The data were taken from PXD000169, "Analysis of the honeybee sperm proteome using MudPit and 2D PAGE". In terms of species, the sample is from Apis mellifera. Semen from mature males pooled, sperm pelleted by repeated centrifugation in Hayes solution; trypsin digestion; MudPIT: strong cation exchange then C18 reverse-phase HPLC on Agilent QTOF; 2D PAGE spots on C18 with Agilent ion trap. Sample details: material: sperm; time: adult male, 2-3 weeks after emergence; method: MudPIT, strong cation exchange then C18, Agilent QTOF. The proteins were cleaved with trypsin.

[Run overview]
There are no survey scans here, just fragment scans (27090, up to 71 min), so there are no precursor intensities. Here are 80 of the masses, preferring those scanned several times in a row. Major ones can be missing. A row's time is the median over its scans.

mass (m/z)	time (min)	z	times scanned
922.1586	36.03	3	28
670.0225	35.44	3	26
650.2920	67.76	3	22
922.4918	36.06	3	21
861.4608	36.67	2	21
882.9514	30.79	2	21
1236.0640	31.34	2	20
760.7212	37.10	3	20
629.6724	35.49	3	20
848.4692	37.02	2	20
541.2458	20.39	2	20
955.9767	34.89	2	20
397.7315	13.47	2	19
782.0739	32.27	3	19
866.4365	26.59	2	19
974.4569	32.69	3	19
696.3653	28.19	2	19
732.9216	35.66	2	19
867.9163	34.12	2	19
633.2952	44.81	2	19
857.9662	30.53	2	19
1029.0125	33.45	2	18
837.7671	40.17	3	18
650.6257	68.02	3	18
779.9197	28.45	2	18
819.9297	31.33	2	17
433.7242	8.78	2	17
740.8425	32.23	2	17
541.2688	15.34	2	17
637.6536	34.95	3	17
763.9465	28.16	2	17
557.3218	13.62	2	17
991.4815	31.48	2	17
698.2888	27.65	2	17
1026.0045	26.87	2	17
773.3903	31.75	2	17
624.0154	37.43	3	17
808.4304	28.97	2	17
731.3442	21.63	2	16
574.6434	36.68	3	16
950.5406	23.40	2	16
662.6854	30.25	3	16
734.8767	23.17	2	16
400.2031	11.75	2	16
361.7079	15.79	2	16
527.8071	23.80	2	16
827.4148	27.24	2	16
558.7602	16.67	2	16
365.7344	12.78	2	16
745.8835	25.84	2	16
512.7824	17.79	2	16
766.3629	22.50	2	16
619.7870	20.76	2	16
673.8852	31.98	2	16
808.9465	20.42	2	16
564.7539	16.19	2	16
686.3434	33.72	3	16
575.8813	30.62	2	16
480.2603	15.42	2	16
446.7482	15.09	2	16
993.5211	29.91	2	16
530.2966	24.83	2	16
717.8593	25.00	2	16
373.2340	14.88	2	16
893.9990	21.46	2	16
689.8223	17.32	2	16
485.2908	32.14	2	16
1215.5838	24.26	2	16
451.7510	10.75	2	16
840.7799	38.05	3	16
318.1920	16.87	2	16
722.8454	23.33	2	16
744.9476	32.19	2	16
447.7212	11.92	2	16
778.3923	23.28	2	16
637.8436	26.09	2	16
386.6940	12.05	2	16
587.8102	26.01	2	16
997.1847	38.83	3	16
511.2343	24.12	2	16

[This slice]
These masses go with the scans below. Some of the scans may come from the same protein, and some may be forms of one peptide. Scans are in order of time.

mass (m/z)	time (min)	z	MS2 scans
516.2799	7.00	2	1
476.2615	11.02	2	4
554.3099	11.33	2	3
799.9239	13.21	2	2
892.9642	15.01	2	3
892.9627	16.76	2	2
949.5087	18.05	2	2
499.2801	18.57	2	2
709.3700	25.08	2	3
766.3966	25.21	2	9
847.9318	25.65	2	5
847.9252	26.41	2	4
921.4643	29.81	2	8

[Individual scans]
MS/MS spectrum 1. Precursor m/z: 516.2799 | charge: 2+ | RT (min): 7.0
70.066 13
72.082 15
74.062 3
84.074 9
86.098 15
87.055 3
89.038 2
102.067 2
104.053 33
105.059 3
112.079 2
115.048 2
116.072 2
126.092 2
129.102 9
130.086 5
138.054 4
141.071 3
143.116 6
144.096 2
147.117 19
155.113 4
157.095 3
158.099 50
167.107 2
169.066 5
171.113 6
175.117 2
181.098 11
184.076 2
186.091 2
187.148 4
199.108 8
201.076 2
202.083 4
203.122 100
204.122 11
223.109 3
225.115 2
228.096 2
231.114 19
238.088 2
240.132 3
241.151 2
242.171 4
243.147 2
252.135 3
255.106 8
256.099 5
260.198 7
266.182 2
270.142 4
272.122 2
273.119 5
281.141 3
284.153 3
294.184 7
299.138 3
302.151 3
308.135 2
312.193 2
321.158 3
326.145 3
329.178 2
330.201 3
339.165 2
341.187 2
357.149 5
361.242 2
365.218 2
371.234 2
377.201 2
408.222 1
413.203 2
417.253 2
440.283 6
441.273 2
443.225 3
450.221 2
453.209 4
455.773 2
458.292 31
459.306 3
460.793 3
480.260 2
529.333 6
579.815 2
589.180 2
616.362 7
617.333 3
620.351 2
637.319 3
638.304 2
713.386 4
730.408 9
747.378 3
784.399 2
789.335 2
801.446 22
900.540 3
What each peak is: 203.122: a2 | 104.053: Imm-M | 458.292: y4 | 801.446: y8 | 147.117: y1 | 231.114: b2 | 72.082: Imm-V | 86.098: Imm-L/I | 70.066: Imm-P | 204.122: a2 iso1 | 181.098: int(PT-H2O) | 730.408: y7 | 129.102: y1-H2O | 199.108: int(PT) | 255.106: int(ANS-H2O) | 294.184: int(PTL-H2O) | 616.362: y6 | 260.198: y2 | 171.113: int(VA) | 143.116: int(VA-CO) | 529.333: y5 | 440.283: y4-H2O | 130.086: y1-NH3 | 273.119: int(ANS) | 713.386: y7-NH3 | 202.083: int(NS) | 270.142: int(APT) | 252.135: int(APT-H2O) | 74.062: Imm-T | 105.059: Imm-M iso1 | 900.540: y9 | 87.055: Imm-N | 284.153: b3-H2O | 302.151: b3 | 361.242: y3 | 784.399: y8-NH3 | 312.193: int(PTL) | 441.273: y4-NH3
Best candidate: MVANSAPTLK
How sure: 0.99
Protein: Aldose reductase (551968, A0A7M7RB96)

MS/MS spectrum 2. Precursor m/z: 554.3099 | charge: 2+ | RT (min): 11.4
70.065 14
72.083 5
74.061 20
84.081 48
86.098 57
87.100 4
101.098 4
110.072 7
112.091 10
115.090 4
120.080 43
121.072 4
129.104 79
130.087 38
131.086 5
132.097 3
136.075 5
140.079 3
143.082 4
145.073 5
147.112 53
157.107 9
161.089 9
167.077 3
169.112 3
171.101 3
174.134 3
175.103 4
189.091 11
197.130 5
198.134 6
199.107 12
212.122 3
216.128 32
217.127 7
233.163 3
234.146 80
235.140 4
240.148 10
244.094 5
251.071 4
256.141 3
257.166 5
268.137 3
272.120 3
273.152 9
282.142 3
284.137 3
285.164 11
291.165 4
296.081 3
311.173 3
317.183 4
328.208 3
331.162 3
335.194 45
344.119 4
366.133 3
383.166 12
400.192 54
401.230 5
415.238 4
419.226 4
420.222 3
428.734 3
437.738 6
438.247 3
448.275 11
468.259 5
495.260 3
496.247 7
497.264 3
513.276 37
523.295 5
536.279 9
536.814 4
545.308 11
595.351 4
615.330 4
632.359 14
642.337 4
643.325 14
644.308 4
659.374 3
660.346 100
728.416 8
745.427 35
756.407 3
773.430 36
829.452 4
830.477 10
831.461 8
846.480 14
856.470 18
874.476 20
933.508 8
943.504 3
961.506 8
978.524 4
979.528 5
What each peak is: 660.346: b5 | 234.146: y2 | 129.104: y1-H2O | 86.098: Imm-L/I | 400.192: b3 | 147.112: y1 | 84.081: Imm-K-NH3 | 335.194: y3 | 120.080: Imm-F | 130.087: y1-NH3 | 513.276: b4 | 773.430: b6 | 745.427: a6 | 216.128: y2-H2O | 874.476: b7 | 74.061: Imm-T | 856.470: b7-H2O | 643.325: b5-NH3 | 632.359: a5 | 846.480: a7 | 383.166: b3-NH3 | 545.308: p-H2O²⁺ | 448.275: y4 | 285.164: b2 | 933.508: y8-H2O | 961.506: b8 | 496.247: b4-NH3 | 437.738: b7²⁺ | 257.166: a2 | 244.094: int(QD) | 87.100: Imm-L/I iso1 | 642.337: b5-H2O | 317.183: y3-H2O | 595.351: y5 | 943.504: b8-H2O | 438.247: b7²⁺ iso1 | 268.137: b2-NH3 | 495.260: b4-H2O | 428.734: b7-H2O²⁺ | 756.407: b6-NH3
Best candidate: RQDLFITSK
How sure: 0.99
Protein: Aldose reductase (551968, A0A7M7RB96)

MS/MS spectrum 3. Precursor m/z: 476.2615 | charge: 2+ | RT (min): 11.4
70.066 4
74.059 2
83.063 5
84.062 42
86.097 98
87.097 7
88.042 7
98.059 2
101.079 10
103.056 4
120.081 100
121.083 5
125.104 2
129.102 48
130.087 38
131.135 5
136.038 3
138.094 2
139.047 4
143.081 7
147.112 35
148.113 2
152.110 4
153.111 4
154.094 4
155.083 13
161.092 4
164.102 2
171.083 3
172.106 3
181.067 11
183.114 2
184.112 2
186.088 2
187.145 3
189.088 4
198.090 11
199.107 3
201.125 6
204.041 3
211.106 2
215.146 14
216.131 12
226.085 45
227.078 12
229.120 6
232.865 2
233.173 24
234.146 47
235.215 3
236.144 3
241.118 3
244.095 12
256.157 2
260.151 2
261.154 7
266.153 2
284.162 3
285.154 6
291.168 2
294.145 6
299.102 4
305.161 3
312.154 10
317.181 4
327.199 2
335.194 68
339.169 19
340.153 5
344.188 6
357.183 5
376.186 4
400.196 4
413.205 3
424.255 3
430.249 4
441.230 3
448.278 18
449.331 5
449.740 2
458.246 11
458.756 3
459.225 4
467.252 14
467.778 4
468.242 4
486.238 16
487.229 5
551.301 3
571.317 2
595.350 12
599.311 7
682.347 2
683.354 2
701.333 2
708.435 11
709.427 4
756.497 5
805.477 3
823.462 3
Compared with scan 2, this peptide measures about 156.10 Da lighter. Shared peaks include that scan's y1, y2, y3, y4 and y5. Shifted by that mass: scan 2's b3 to 244.095 (b2 here), b4 to 357.183 (b3 here).
What each peak is: 120.081: Imm-F | 86.097: Imm-L/I | 335.194: y3 | 129.102: y1-H2O | 234.146: y2 | 226.085: b2-H2O | 130.087: y1-NH3 | 147.112: y1 | 339.169: b3-H2O | 448.278: y4 | 486.238: b4-H2O | 244.095: b2 | 595.350: y5 | 708.435: y6 | 88.042: Imm-D | 201.125: int(DL-CO) | 229.120: int(DL) | 121.083: Imm-F iso1 | 340.153: b3-NH3 | 357.183: b3 | 161.092: int(TS-CO) | 317.181: y3-H2O | 376.186: int(DLF) | 709.427: y6 iso1 | 189.088: int(TS) | 823.462: y7 | 148.113: y1 iso1 | 74.059: Imm-T
Best candidate: QDLFITSK
How sure: 0.99
Protein: Aldose reductase (551968, A0A7M7RB96)

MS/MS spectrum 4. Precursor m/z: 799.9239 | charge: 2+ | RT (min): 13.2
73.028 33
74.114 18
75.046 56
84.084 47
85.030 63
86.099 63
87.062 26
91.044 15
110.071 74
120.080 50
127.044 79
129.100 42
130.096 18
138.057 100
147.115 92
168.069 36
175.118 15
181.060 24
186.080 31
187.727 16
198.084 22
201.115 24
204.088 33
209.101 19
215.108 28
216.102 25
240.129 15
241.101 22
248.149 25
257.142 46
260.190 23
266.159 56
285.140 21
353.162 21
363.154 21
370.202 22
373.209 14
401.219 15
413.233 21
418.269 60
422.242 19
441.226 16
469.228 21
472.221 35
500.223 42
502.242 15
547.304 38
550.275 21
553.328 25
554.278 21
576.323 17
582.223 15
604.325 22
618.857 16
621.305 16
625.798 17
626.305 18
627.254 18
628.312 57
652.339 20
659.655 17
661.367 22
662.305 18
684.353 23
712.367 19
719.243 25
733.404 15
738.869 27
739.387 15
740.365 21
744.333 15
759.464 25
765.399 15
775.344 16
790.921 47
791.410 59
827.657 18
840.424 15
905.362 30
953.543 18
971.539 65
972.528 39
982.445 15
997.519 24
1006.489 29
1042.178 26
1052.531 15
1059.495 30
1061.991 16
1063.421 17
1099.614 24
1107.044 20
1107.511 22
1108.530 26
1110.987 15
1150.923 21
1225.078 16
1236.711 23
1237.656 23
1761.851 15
What each peak is: 147.115: y1 | 110.071: Imm-H | 971.539: y9 | 86.099: Imm-L/I | 418.269: y4 | 791.410: p-NH3²⁺ | 628.312: b5 | 120.080: Imm-F | 790.921: p-H2O²⁺ | 129.100: y1-H2O | 500.223: b4 | 972.528: y9 iso1 | 547.304: y5 | 759.464: y7 | 216.102: b2 | 1099.614: y10 | 260.190: y2 | 1236.711: y11 | 198.084: b2-H2O | 363.154: b3 | 413.233: int(FHK) | 554.278: int(PDLVE) | 953.543: y9-H2O | 626.305: b11-NH3²⁺ | 625.798: b11-H2O²⁺ | 618.857: y11²⁺ | 840.424: b7 | 1052.531: b9
Best candidate: NTFHKPDLVESAIK
How sure: 0.99
Protein: Aldose reductase (551968, A0A7M7RB96)

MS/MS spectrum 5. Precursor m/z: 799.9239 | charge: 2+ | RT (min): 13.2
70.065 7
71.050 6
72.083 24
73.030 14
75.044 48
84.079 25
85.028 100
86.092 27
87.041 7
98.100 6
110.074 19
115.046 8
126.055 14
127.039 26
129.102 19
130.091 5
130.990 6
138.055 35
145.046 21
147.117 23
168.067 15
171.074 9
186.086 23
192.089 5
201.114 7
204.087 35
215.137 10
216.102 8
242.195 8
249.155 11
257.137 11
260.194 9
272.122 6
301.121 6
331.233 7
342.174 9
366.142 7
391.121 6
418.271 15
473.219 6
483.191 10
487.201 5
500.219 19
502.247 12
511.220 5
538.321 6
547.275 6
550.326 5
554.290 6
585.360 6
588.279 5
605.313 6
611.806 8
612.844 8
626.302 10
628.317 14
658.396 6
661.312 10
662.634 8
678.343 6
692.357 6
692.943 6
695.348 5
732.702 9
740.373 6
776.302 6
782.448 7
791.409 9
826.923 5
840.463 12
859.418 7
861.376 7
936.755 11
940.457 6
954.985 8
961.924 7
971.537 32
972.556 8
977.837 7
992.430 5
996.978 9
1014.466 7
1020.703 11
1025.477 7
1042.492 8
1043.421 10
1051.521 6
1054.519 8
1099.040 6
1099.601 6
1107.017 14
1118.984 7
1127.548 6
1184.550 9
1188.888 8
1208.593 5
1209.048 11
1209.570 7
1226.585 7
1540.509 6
Same precursor as scan 4 and at about the same time. Recurring here: that scan's b2, b4, b5, y1, y2, y4, y9 and y10.
What each peak is: 971.537: y9 | 84.079: Imm-K-NH3 | 72.083: Imm-V | 147.117: y1 | 129.102: y1-H2O | 110.074: Imm-H | 500.219: b4 | 418.271: y4 | 628.317: b5 | 483.191: b4-NH3 | 626.302: b11-NH3²⁺ | 661.312: b12-H2O²⁺ | 260.194: y2 | 791.409: p-NH3²⁺ | 216.102: b2 | 972.556: y9 iso1 | 331.233: y3 | 70.065: Imm-P | 1099.601: y10 | 130.091: y1-NH3 | 550.326: y10²⁺
Best candidate: NTFHKPDLVESAIK
How sure: 0.99
Protein: Aldose reductase (551968, A0A7M7RB96)

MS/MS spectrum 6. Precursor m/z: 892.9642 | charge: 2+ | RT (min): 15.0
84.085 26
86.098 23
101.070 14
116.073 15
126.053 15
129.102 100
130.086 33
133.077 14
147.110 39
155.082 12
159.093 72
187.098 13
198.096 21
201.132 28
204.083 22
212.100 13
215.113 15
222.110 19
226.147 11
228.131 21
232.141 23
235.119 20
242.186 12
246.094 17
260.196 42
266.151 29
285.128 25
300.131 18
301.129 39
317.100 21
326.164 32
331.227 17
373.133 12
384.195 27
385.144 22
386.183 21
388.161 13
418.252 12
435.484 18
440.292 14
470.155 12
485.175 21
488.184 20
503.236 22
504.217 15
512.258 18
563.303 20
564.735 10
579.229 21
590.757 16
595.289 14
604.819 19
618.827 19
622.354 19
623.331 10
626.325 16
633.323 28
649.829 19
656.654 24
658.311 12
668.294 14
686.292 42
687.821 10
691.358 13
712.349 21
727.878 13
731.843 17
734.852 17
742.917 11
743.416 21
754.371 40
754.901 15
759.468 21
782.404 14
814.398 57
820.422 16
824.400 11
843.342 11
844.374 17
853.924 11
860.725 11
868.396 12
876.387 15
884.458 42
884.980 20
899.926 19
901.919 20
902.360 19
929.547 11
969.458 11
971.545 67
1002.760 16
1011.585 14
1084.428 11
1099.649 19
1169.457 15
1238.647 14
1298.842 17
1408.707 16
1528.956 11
Compared with scan 4, the neutral mass is about 186.08 Da heavier. Recurring here: that scan's y1, y2, y7 and y9. Shifted by that mass: scan 4's b4 to 686.292 (b5 here), b5 to 814.398 (b6 here).
What each peak is: 129.102: y1-H2O | 159.093: Imm-W | 971.545: y9 | 814.398: b6 | 260.196: y2 | 686.292: b5 | 884.458: p-NH3²⁺ | 754.371: b13-H2O²⁺ | 147.110: y1 | 301.129: b2 | 130.086: y1-NH3 | 86.098: Imm-L/I | 385.144: b3-NH3 | 386.183: int(TFH) | 759.468: y7 | 618.827: y11²⁺ | 1099.649: y10 | 331.227: y3 | 668.294: b5-H2O | 1238.647: b10 | 727.878: b12²⁺ | 242.186: y2-H2O | 418.252: y4 | 658.311: a5 | 742.917: y13²⁺
Best candidate: WNTFHKPDLVESAIK
How sure: 0.99
Protein: Aldose reductase (551968, A0A7M7RB96)

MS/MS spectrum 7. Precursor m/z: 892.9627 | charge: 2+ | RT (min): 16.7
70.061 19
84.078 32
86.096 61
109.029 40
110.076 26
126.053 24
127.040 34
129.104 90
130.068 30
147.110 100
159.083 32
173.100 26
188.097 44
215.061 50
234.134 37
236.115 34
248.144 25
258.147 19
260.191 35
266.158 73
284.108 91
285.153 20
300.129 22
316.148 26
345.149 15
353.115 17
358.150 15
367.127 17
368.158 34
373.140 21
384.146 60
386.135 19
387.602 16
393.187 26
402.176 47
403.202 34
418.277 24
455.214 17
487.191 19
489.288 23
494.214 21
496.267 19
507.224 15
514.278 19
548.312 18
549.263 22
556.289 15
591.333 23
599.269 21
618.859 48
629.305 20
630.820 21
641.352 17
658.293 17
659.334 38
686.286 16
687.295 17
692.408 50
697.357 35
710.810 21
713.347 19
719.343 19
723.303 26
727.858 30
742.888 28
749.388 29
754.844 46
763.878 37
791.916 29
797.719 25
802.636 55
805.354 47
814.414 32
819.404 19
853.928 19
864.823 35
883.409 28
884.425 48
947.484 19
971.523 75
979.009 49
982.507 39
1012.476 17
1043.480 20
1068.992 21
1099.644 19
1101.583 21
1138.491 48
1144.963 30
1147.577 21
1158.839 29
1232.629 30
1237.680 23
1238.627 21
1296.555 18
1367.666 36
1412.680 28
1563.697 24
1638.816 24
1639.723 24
Same precursor as scan 6, but 2 min later. The peaks in common include scan 6's b5, b6, b10, y1, y2, y9 and y10.
What each peak is: 147.110: y1 | 284.108: b2-NH3 | 129.104: y1-H2O | 971.523: y9 | 86.096: Imm-L/I | 692.408: y12²⁺ | 618.859: y11²⁺ | 884.425: p-NH3²⁺ | 402.176: b3 | 754.844: b13-NH3²⁺ | 1367.666: b11 | 260.191: y2 | 84.078: Imm-K-NH3 | 814.414: b6 | 727.858: b12²⁺ | 742.888: y13²⁺ | 316.148: int(VES) | 418.277: y4 | 1638.816: b14 | 549.263: b4 | 1238.627: b10 | 514.278: int(TFHK) | 719.343: b12-NH3²⁺ | 1099.644: y10 | 686.286: b5
Best candidate: WNTFHKPDLVESAIK
How sure: 0.99
Protein: Aldose reductase (551968, A0A7M7RB96)

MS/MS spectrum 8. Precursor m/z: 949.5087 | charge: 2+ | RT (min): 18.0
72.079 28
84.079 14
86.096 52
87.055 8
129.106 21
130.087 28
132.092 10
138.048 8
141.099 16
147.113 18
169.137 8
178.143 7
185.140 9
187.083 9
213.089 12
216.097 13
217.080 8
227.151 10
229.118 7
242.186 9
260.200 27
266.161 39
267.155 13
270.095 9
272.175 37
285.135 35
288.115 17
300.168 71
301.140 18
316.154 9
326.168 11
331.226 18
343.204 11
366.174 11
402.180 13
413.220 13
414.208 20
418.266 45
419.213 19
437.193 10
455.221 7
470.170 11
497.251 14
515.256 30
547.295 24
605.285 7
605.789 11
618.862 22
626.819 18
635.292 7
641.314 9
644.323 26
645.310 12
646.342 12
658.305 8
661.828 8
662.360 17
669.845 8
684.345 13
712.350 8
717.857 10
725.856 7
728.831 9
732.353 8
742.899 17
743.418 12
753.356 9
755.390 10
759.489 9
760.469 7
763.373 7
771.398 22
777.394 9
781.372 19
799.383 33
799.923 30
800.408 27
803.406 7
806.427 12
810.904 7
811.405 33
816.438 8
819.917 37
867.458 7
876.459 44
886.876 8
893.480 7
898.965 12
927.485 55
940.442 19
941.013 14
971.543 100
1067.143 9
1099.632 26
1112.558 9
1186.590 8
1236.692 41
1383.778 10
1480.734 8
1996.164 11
Against scan 6, the neutral mass is about 113.09 Da heavier. Recurring here: scan 6's y1, y2, y3, y9 and y10. Shifted by that mass: scan 6's b2 to 414.208 (b3 here), b5 to 799.383 (b6 here), b6 to 927.485 (b7 here).
What each peak is: 971.543: y9 | 300.168: b2 | 927.485: b7 | 86.096: Imm-L/I | 418.266: y4 | 876.459: b15²⁺ | 1236.692: y11 | 266.161: int(HK) | 272.175: a2 | 819.917: b14²⁺ | 285.135: int(FH) | 799.383: b6 | 811.405: b14-NH3²⁺ | 515.256: b4 | 799.923: y14²⁺ | 130.087: y1-NH3 | 72.079: Imm-V | 260.200: y2 | 1099.632: y10 | 644.323: b5-H2O | 547.295: y5 | 771.398: a6 | 618.862: y11²⁺ | 414.208: b3 | 781.372: b6-H2O | 147.113: y1 | 331.226: y3 | 626.819: b10²⁺ | 288.115: int(ESA) | 742.899: y13²⁺ | 84.079: Imm-K-NH3 | 497.251: b4-H2O | 941.013: p-NH3²⁺ | 216.097: int(NT) | 402.180: int(WNT) | 213.089: int(PD) | 645.310: b5-NH3 | 326.168: int(PDL) | 1383.778: y12 | 242.186: y2-H2O | 641.314: int(PDLVES) | 316.154: int(VES) | 759.489: y7 | 217.080: int(ES) | 732.353: b12-NH3²⁺ | 1480.734: b12 | 87.055: Imm-N | 229.118: int(DL) | 810.904: b14-H2O²⁺ | 867.458: b15-H2O²⁺
Best candidate: LWNTFHKPDLVESAIK
How sure: 0.99
Protein: Aldose reductase (551968, A0A7M7RB96)

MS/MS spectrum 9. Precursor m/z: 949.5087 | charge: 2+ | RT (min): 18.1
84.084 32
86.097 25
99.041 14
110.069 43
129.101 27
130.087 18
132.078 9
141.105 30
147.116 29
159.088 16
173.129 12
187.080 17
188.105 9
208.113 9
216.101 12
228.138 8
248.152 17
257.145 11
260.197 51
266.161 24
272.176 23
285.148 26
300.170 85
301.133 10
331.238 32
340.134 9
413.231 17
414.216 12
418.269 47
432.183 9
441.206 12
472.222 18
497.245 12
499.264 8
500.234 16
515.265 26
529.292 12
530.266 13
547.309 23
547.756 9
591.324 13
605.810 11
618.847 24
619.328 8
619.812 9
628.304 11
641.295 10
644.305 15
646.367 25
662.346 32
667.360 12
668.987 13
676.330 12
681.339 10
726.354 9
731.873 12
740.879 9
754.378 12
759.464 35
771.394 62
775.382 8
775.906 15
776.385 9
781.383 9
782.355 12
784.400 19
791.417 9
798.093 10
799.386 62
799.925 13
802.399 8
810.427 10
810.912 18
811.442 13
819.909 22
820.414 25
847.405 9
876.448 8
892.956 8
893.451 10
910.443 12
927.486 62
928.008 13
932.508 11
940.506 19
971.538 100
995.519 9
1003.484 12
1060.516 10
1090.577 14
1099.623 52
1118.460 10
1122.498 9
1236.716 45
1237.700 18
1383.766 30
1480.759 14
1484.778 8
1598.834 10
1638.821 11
The same precursor as scan 8 and at about the same time. Recurring here: scan 8's y4, y5, y9, y10, y11, y11²⁺, y12 and y14²⁺.
What each peak is: 971.538: y9 | 300.170: b2 | 799.386: b6 | 927.486: b7 | 771.394: a6 | 1099.623: y10 | 260.197: y2 | 418.269: y4 | 1236.716: y11 | 110.069: Imm-H | 759.464: y7 | 331.238: y3 | 662.346: b5 | 1383.766: y12 | 147.116: y1 | 129.101: y1-H2O | 515.265: b4 | 86.097: Imm-L/I | 646.367: y6 | 820.414: b14²⁺ iso1 | 618.847: y11²⁺ | 266.161: int(HK) | 272.176: a2 | 547.309: y5 | 819.909: b14²⁺ | 940.506: p-H2O²⁺ | 784.400: b13²⁺ | 1237.700: y11 iso1 | 810.912: b14-H2O²⁺ | 130.087: y1-NH3 | 413.231: int(FHK) | 644.305: b5-H2O | 775.906: b13-NH3²⁺ | 1480.759: b12 | 530.266: y5-NH3 | 799.925: y14²⁺ | 216.101: int(NT) | 414.216: b3 | 497.245: b4-H2O | 529.292: y5-H2O | 910.443: b7-NH3 | 667.360: b11-H2O²⁺ | 731.873: b12-H2O²⁺ | 782.355: b6-NH3 | 1638.821: b14 | 1598.834: y14 | 893.451: y15²⁺ iso1 | 301.133: int(WN) | 791.417: y14-NH3²⁺ | 740.879: b12²⁺ | 1122.498: b9-NH3 | 188.105: int(NT-CO) | 781.383: b6-H2O | 775.382: b13-H2O²⁺ | 1484.778: y13 | 876.448: b15²⁺ | 892.956: y15²⁺
Best candidate: LWNTFHKPDLVESAIK
How sure: 0.99
Protein: Aldose reductase (551968, A0A7M7RB96)

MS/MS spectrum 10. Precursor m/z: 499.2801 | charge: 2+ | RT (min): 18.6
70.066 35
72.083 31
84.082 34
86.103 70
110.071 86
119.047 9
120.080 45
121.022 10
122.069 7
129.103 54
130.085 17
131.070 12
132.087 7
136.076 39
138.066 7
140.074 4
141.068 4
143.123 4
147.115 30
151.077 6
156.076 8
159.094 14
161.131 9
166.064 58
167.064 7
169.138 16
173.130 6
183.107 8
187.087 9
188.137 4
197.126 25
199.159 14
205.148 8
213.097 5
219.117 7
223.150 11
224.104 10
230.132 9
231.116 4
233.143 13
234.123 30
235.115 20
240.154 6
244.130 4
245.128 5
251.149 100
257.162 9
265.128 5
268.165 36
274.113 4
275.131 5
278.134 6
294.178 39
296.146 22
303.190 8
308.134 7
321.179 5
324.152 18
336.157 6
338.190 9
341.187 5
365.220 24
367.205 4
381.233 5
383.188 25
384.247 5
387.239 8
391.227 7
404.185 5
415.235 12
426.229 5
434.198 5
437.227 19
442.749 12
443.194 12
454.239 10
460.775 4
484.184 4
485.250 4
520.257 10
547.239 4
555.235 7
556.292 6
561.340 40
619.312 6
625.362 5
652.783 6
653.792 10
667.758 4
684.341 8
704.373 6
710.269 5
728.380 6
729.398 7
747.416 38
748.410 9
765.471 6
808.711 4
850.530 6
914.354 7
What each peak is: 251.149: b2 | 110.071: Imm-H | 129.103: y1-H2O | 120.080: Imm-F | 561.340: y5 | 294.178: y2 | 747.416: y6 | 268.165: int(PVA) | 70.066: Imm-P | 84.082: Imm-K-NH3 | 72.083: Imm-V | 147.115: y1 | 365.220: y3 | 437.227: b3 | 130.085: y1-NH3 | 159.094: Imm-W | 233.143: b2-H2O | 442.749: y7²⁺ | 415.235: int(PVAF) | 223.150: a2 | 454.239: int(WPVA) | 520.257: int(HWPV) | 748.410: y6 iso1 | 704.373: b6 | 426.229: b7²⁺
Best candidate: IHWPVAFK
How sure: 0.90
Protein: Aldose reductase (551968, A0A7M7RB96)

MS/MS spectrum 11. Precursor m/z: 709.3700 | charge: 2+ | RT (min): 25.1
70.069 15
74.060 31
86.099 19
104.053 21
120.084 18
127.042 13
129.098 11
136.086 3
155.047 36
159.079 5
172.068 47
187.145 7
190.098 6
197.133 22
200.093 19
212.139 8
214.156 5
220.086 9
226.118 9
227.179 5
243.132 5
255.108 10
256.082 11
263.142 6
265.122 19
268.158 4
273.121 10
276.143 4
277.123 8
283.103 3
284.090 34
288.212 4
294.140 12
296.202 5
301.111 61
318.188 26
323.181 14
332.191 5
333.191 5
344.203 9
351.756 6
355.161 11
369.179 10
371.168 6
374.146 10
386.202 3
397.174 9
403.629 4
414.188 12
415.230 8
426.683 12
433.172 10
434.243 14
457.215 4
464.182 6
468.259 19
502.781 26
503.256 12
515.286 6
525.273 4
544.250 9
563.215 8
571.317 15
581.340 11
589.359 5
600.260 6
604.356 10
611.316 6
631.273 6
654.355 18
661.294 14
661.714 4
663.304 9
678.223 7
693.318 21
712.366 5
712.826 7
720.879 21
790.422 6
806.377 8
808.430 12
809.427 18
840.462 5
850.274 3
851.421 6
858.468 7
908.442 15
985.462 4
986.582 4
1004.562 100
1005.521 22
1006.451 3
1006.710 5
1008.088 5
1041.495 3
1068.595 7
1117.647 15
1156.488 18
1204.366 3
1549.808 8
What each peak is: 1004.562: y9 | 301.111: b3 | 172.068: b2 | 155.047: b2-NH3 | 284.090: b3-NH3 | 74.060: Imm-T | 502.781: y9²⁺ | 86.099: Imm-L/I | 571.317: int(PVFGLG) | 1117.647: y10 | 434.243: y3 | 808.430: y7 | 414.188: b4 | 273.121: a3 | 604.356: y5 | 397.174: b4-NH3 | 790.422: y7-H2O | 333.191: y2 | 986.582: y9-H2O | 283.103: b3-H2O | 386.202: a4
Best candidate: GNEIPVFGLGTWK
How sure: 0.90
Protein: Aldose reductase (551968, A0A7M7RB96)

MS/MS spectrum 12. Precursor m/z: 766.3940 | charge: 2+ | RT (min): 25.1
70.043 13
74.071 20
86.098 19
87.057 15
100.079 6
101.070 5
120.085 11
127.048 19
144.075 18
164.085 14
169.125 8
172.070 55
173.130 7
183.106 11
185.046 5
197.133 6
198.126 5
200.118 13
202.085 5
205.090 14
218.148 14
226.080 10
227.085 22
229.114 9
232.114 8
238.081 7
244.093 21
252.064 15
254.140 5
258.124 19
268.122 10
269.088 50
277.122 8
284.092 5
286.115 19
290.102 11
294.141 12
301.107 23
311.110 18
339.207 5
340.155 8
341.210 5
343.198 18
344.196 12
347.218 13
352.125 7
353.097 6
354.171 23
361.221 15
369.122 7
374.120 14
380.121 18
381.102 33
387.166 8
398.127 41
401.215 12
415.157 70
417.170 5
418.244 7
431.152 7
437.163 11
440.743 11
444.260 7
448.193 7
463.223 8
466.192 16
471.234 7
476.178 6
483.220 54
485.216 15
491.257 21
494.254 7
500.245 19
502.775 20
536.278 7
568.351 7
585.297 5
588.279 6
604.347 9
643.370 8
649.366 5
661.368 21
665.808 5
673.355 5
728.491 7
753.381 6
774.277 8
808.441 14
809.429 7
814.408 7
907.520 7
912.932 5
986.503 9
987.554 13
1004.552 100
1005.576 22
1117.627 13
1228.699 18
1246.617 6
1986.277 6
Compared with scan 11, the neutral mass is about 114.05 Da heavier. Recurring here: scan 11's y5, y7, y9, y9²⁺ and y10. Shifted by that mass: scan 11's b2 to 286.115 (b3 here), b3 to 415.157 (b4 here).
What each peak is: 1004.552: y9 | 415.157: b4 | 172.070: b2 | 269.088: b3-NH3 | 398.127: b4-NH3 | 491.257: y4 | 661.368: y6 | 502.775: y9²⁺ | 86.098: Imm-L/I | 258.124: a3 | 286.115: b3 | 144.075: a2 | 1228.699: y11-H2O | 87.057: a1 | 808.441: y7 | 987.554: y9-NH3 | 1117.627: y10 | 344.196: int(PVF) | 401.215: int(PVFG) | 604.347: y5 | 387.166: a4 | 643.370: y6-H2O | 907.520: y8 | 494.254: y9-NH3²⁺
Best candidate: NGNEIPVFGLGTWK
How sure: 0.99
Protein: Aldose reductase (551968, A0A7M7RB96)

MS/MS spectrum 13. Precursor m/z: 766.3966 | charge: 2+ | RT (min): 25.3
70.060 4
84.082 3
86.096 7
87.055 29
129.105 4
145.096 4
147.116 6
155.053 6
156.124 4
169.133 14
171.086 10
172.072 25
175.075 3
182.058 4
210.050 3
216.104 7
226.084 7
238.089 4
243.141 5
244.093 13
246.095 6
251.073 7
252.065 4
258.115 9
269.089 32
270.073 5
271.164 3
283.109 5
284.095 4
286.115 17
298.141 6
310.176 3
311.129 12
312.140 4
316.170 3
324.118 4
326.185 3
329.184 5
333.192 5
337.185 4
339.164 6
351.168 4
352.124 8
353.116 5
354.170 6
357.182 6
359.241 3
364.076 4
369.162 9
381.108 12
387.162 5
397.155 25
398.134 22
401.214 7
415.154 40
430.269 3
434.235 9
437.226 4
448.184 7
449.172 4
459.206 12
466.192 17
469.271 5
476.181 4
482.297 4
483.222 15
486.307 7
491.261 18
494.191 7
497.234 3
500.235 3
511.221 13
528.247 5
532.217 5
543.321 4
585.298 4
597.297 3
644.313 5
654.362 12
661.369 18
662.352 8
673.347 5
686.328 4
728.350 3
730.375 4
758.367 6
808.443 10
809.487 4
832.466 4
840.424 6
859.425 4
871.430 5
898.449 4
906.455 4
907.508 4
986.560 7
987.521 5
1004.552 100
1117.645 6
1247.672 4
Same precursor as scan 12 and at about the same time. Shared peaks include that scan's b3, b4, y4, y6, y7, y8, y9 and y10.
What each peak is: 1004.552: y9 | 415.154: b4 | 269.089: b3-NH3 | 87.055: a1 | 172.072: b2 | 397.155: b4-H2O | 398.134: b4-NH3 | 661.369: y6 | 491.261: y4 | 286.115: b3 | 244.093: int(NE) | 511.221: b5-NH3 | 808.443: y7 | 258.115: a3 | 434.235: y3 | 401.214: int(PVFG) | 86.096: Imm-L/I | 226.084: int(NE-H2O) | 986.560: y9-H2O | 357.182: int(NEI) | 147.116: y1 | 1117.645: y10 | 339.164: int(NEI-H2O) | 329.184: int(GLGT) | 987.521: y9-NH3 | 387.162: a4 | 528.247: b5 | 871.430: b8 | 333.192: y2 | 907.508: y8 | 129.105: y1-H2O | 84.082: Imm-K-NH3 | 316.170: y2-NH3
Best candidate: NGNEIPVFGLGTWK
How sure: 0.99
Protein: Aldose reductase (551968, A0A7M7RB96)

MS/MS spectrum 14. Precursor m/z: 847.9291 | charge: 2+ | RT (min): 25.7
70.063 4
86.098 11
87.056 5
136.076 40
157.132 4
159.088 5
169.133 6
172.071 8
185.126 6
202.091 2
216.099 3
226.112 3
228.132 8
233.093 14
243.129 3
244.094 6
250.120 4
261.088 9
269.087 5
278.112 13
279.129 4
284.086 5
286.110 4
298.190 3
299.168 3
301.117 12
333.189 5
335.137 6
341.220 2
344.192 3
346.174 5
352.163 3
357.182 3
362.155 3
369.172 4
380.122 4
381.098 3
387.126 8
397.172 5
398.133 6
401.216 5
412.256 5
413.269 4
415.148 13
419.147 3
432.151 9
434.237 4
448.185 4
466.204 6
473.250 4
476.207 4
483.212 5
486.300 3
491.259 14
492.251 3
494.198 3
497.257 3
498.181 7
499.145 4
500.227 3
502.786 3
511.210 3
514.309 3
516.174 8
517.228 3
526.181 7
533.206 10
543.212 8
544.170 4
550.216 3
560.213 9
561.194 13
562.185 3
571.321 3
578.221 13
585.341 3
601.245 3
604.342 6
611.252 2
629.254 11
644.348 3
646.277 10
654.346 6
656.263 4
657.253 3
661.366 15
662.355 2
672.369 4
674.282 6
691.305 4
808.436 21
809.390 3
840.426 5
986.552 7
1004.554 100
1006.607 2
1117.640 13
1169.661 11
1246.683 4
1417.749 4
Against scan 13, this peptide measures about 163.06 Da heavier. Shared peaks include that scan's y2, y3, y4, y6, y7, y9 and y10. Moved by the same mass: that scan's b2 to 335.137 (b3 here), b4 to 578.221 (b5 here), b5 to 691.305 (b6 here).
What each peak is: 1004.554: y9 | 136.076: Imm-Y | 808.436: y7 | 661.366: y6 | 491.259: y4 | 278.112: b2 | 1117.640: y10 | 578.221: b5 | 561.194: b5-NH3 | 301.117: int(GNE) | 86.098: Imm-L/I | 432.151: b4-NH3 | 261.088: b2-NH3 | 560.213: b5-H2O | 172.071: int(NG) | 228.132: int(GLG) | 986.552: y9-H2O | 244.094: int(NE) | 674.282: b6-NH3 | 604.342: y5 | 335.137: b3 | 333.189: y2 | 87.056: Imm-N | 401.216: int(PVFG) | 1417.749: y13 | 286.110: int(NGN) | 250.120: a2 | 691.305: b6 | 473.250: y4-H2O | 434.237: y3 | 1246.683: y11 | 70.063: Imm-P | 243.129: int(EI) | 571.321: int(PVFGLG) | 216.099: int(NE-CO) | 514.309: int(PVFGL) | 344.192: int(PVF) | 357.182: int(NEI) | 644.348: y6-NH3 | 502.786: y9²⁺
Best candidate: YNGNEIPVFGLGTWK
How sure: 0.99
Protein: Aldose reductase (551968, A0A7M7RB96)

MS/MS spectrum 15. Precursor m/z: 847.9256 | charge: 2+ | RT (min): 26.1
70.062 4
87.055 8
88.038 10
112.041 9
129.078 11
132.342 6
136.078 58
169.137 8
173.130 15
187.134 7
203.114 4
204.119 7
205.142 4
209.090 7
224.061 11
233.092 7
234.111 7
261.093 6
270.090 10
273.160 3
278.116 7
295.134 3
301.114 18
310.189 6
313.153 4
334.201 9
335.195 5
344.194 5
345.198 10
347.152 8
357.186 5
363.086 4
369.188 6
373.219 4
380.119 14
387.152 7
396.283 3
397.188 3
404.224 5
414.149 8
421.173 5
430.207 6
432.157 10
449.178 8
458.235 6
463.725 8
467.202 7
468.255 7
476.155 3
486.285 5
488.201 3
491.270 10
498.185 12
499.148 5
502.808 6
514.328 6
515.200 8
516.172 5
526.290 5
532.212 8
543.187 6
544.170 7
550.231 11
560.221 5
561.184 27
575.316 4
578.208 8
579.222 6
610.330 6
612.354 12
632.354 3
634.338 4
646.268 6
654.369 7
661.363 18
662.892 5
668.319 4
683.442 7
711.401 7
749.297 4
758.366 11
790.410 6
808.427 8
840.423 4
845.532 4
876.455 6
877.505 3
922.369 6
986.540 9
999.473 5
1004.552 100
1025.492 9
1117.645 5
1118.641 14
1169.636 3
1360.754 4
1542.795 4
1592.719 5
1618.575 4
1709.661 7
The same precursor as scan 14 and at about the same time. The peaks in common include that scan's b2, b5, y4, y6, y7, y9 and y10.
What each peak is: 1004.552: y9 | 136.078: Imm-Y | 561.184: b5-NH3 | 301.114: int(GNE) | 661.363: y6 | 550.231: a5 | 491.270: y4 | 432.157: b4-NH3 | 986.540: y9-H2O | 808.427: y7 | 87.055: Imm-N | 449.178: b4 | 578.208: b5 | 278.116: b2 | 579.222: b5 iso1 | 790.410: y7-H2O | 261.093: b2-NH3 | 458.235: int(LGTW) | 560.221: b5-H2O | 1117.645: y10 | 344.194: int(PVF) | 1360.754: y12 | 70.062: Imm-P
Best candidate: YNGNEIPVFGLGTWK
How sure: 0.99
Protein: Aldose reductase (551968, A0A7M7RB96)

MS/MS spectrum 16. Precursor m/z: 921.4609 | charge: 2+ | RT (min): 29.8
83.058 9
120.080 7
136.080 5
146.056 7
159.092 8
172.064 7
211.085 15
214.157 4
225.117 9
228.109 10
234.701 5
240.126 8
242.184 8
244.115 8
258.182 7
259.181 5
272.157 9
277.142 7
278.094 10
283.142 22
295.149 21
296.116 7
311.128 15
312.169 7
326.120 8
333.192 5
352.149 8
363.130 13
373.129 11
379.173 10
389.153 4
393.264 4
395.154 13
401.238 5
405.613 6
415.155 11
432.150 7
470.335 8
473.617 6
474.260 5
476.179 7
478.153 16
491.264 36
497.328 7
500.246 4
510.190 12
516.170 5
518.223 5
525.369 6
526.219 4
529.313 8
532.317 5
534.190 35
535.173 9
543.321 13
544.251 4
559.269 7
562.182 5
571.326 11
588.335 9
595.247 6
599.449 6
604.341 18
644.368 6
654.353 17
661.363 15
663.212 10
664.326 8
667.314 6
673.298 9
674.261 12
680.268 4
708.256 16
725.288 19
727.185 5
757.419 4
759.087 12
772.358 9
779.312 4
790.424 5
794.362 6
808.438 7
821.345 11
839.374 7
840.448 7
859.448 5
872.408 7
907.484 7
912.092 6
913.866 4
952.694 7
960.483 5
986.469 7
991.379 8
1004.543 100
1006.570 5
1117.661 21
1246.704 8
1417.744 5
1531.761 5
Against scan 14, the neutral mass is about 147.06 Da heavier. Recurring here: that scan's y4, y5, y6, y7, y9, y10, y11 and y13. Moved by the same mass: that scan's b5 to 725.288 (b6 here).
What each peak is: 1004.543: y9 | 491.264: y4 | 283.142: a2 | 1117.661: y10 | 725.288: b6 | 604.341: y5 | 708.256: b6-NH3 | 661.363: y6 | 311.128: b2 | 571.326: int(PVFGLG) | 415.155: int(NGNE) | 821.345: b7-NH3 | 272.157: int(LGT) | 1246.704: y11 | 159.092: Imm-W | 907.484: y8 | 120.080: Imm-F | 808.438: y7 | 333.192: y2 | 790.424: y7-H2O | 1531.761: y14 | 1417.744: y13 | 757.419: y14-H2O²⁺
Best candidate: FYNGNEIPVFGLGTWK
How sure: 0.99
Protein: Aldose reductase (551968, A0A7M7RB96)

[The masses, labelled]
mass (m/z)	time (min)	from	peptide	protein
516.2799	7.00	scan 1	MVANSAPTLK	Aldose reductase (A0A7M7RB96)
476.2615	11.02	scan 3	QDLFITSK	Aldose reductase (A0A7M7RB96)
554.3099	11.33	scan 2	RQDLFITSK	Aldose reductase (A0A7M7RB96)
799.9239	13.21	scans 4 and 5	NTFHKPDLVESAIK	Aldose reductase (A0A7M7RB96)
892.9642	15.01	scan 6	WNTFHKPDLVESAIK	Aldose reductase (A0A7M7RB96)
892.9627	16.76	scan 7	WNTFHKPDLVESAIK	Aldose reductase (A0A7M7RB96)
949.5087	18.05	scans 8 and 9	LWNTFHKPDLVESAIK	Aldose reductase (A0A7M7RB96)
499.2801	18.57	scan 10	IHWPVAFK	Aldose reductase (A0A7M7RB96)
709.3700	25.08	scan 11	GNEIPVFGLGTWK	Aldose reductase (A0A7M7RB96)
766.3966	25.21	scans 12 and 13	NGNEIPVFGLGTWK	Aldose reductase (A0A7M7RB96)
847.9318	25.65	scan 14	YNGNEIPVFGLGTWK	Aldose reductase (A0A7M7RB96)
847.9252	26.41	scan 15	YNGNEIPVFGLGTWK	Aldose reductase (A0A7M7RB96)
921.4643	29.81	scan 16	FYNGNEIPVFGLGTWK	Aldose reductase (A0A7M7RB96)

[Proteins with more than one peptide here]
- Scans 1, 2, 3, 4, 5, 6, 7, 8, 9, 10, 11, 12, 13, 14, 15 and 16: 11 peptides of Aldose reductase (551968, A0A7M7RB96). These scans cover residues 1-26, 74-98 and 114-121 of its 318 residues.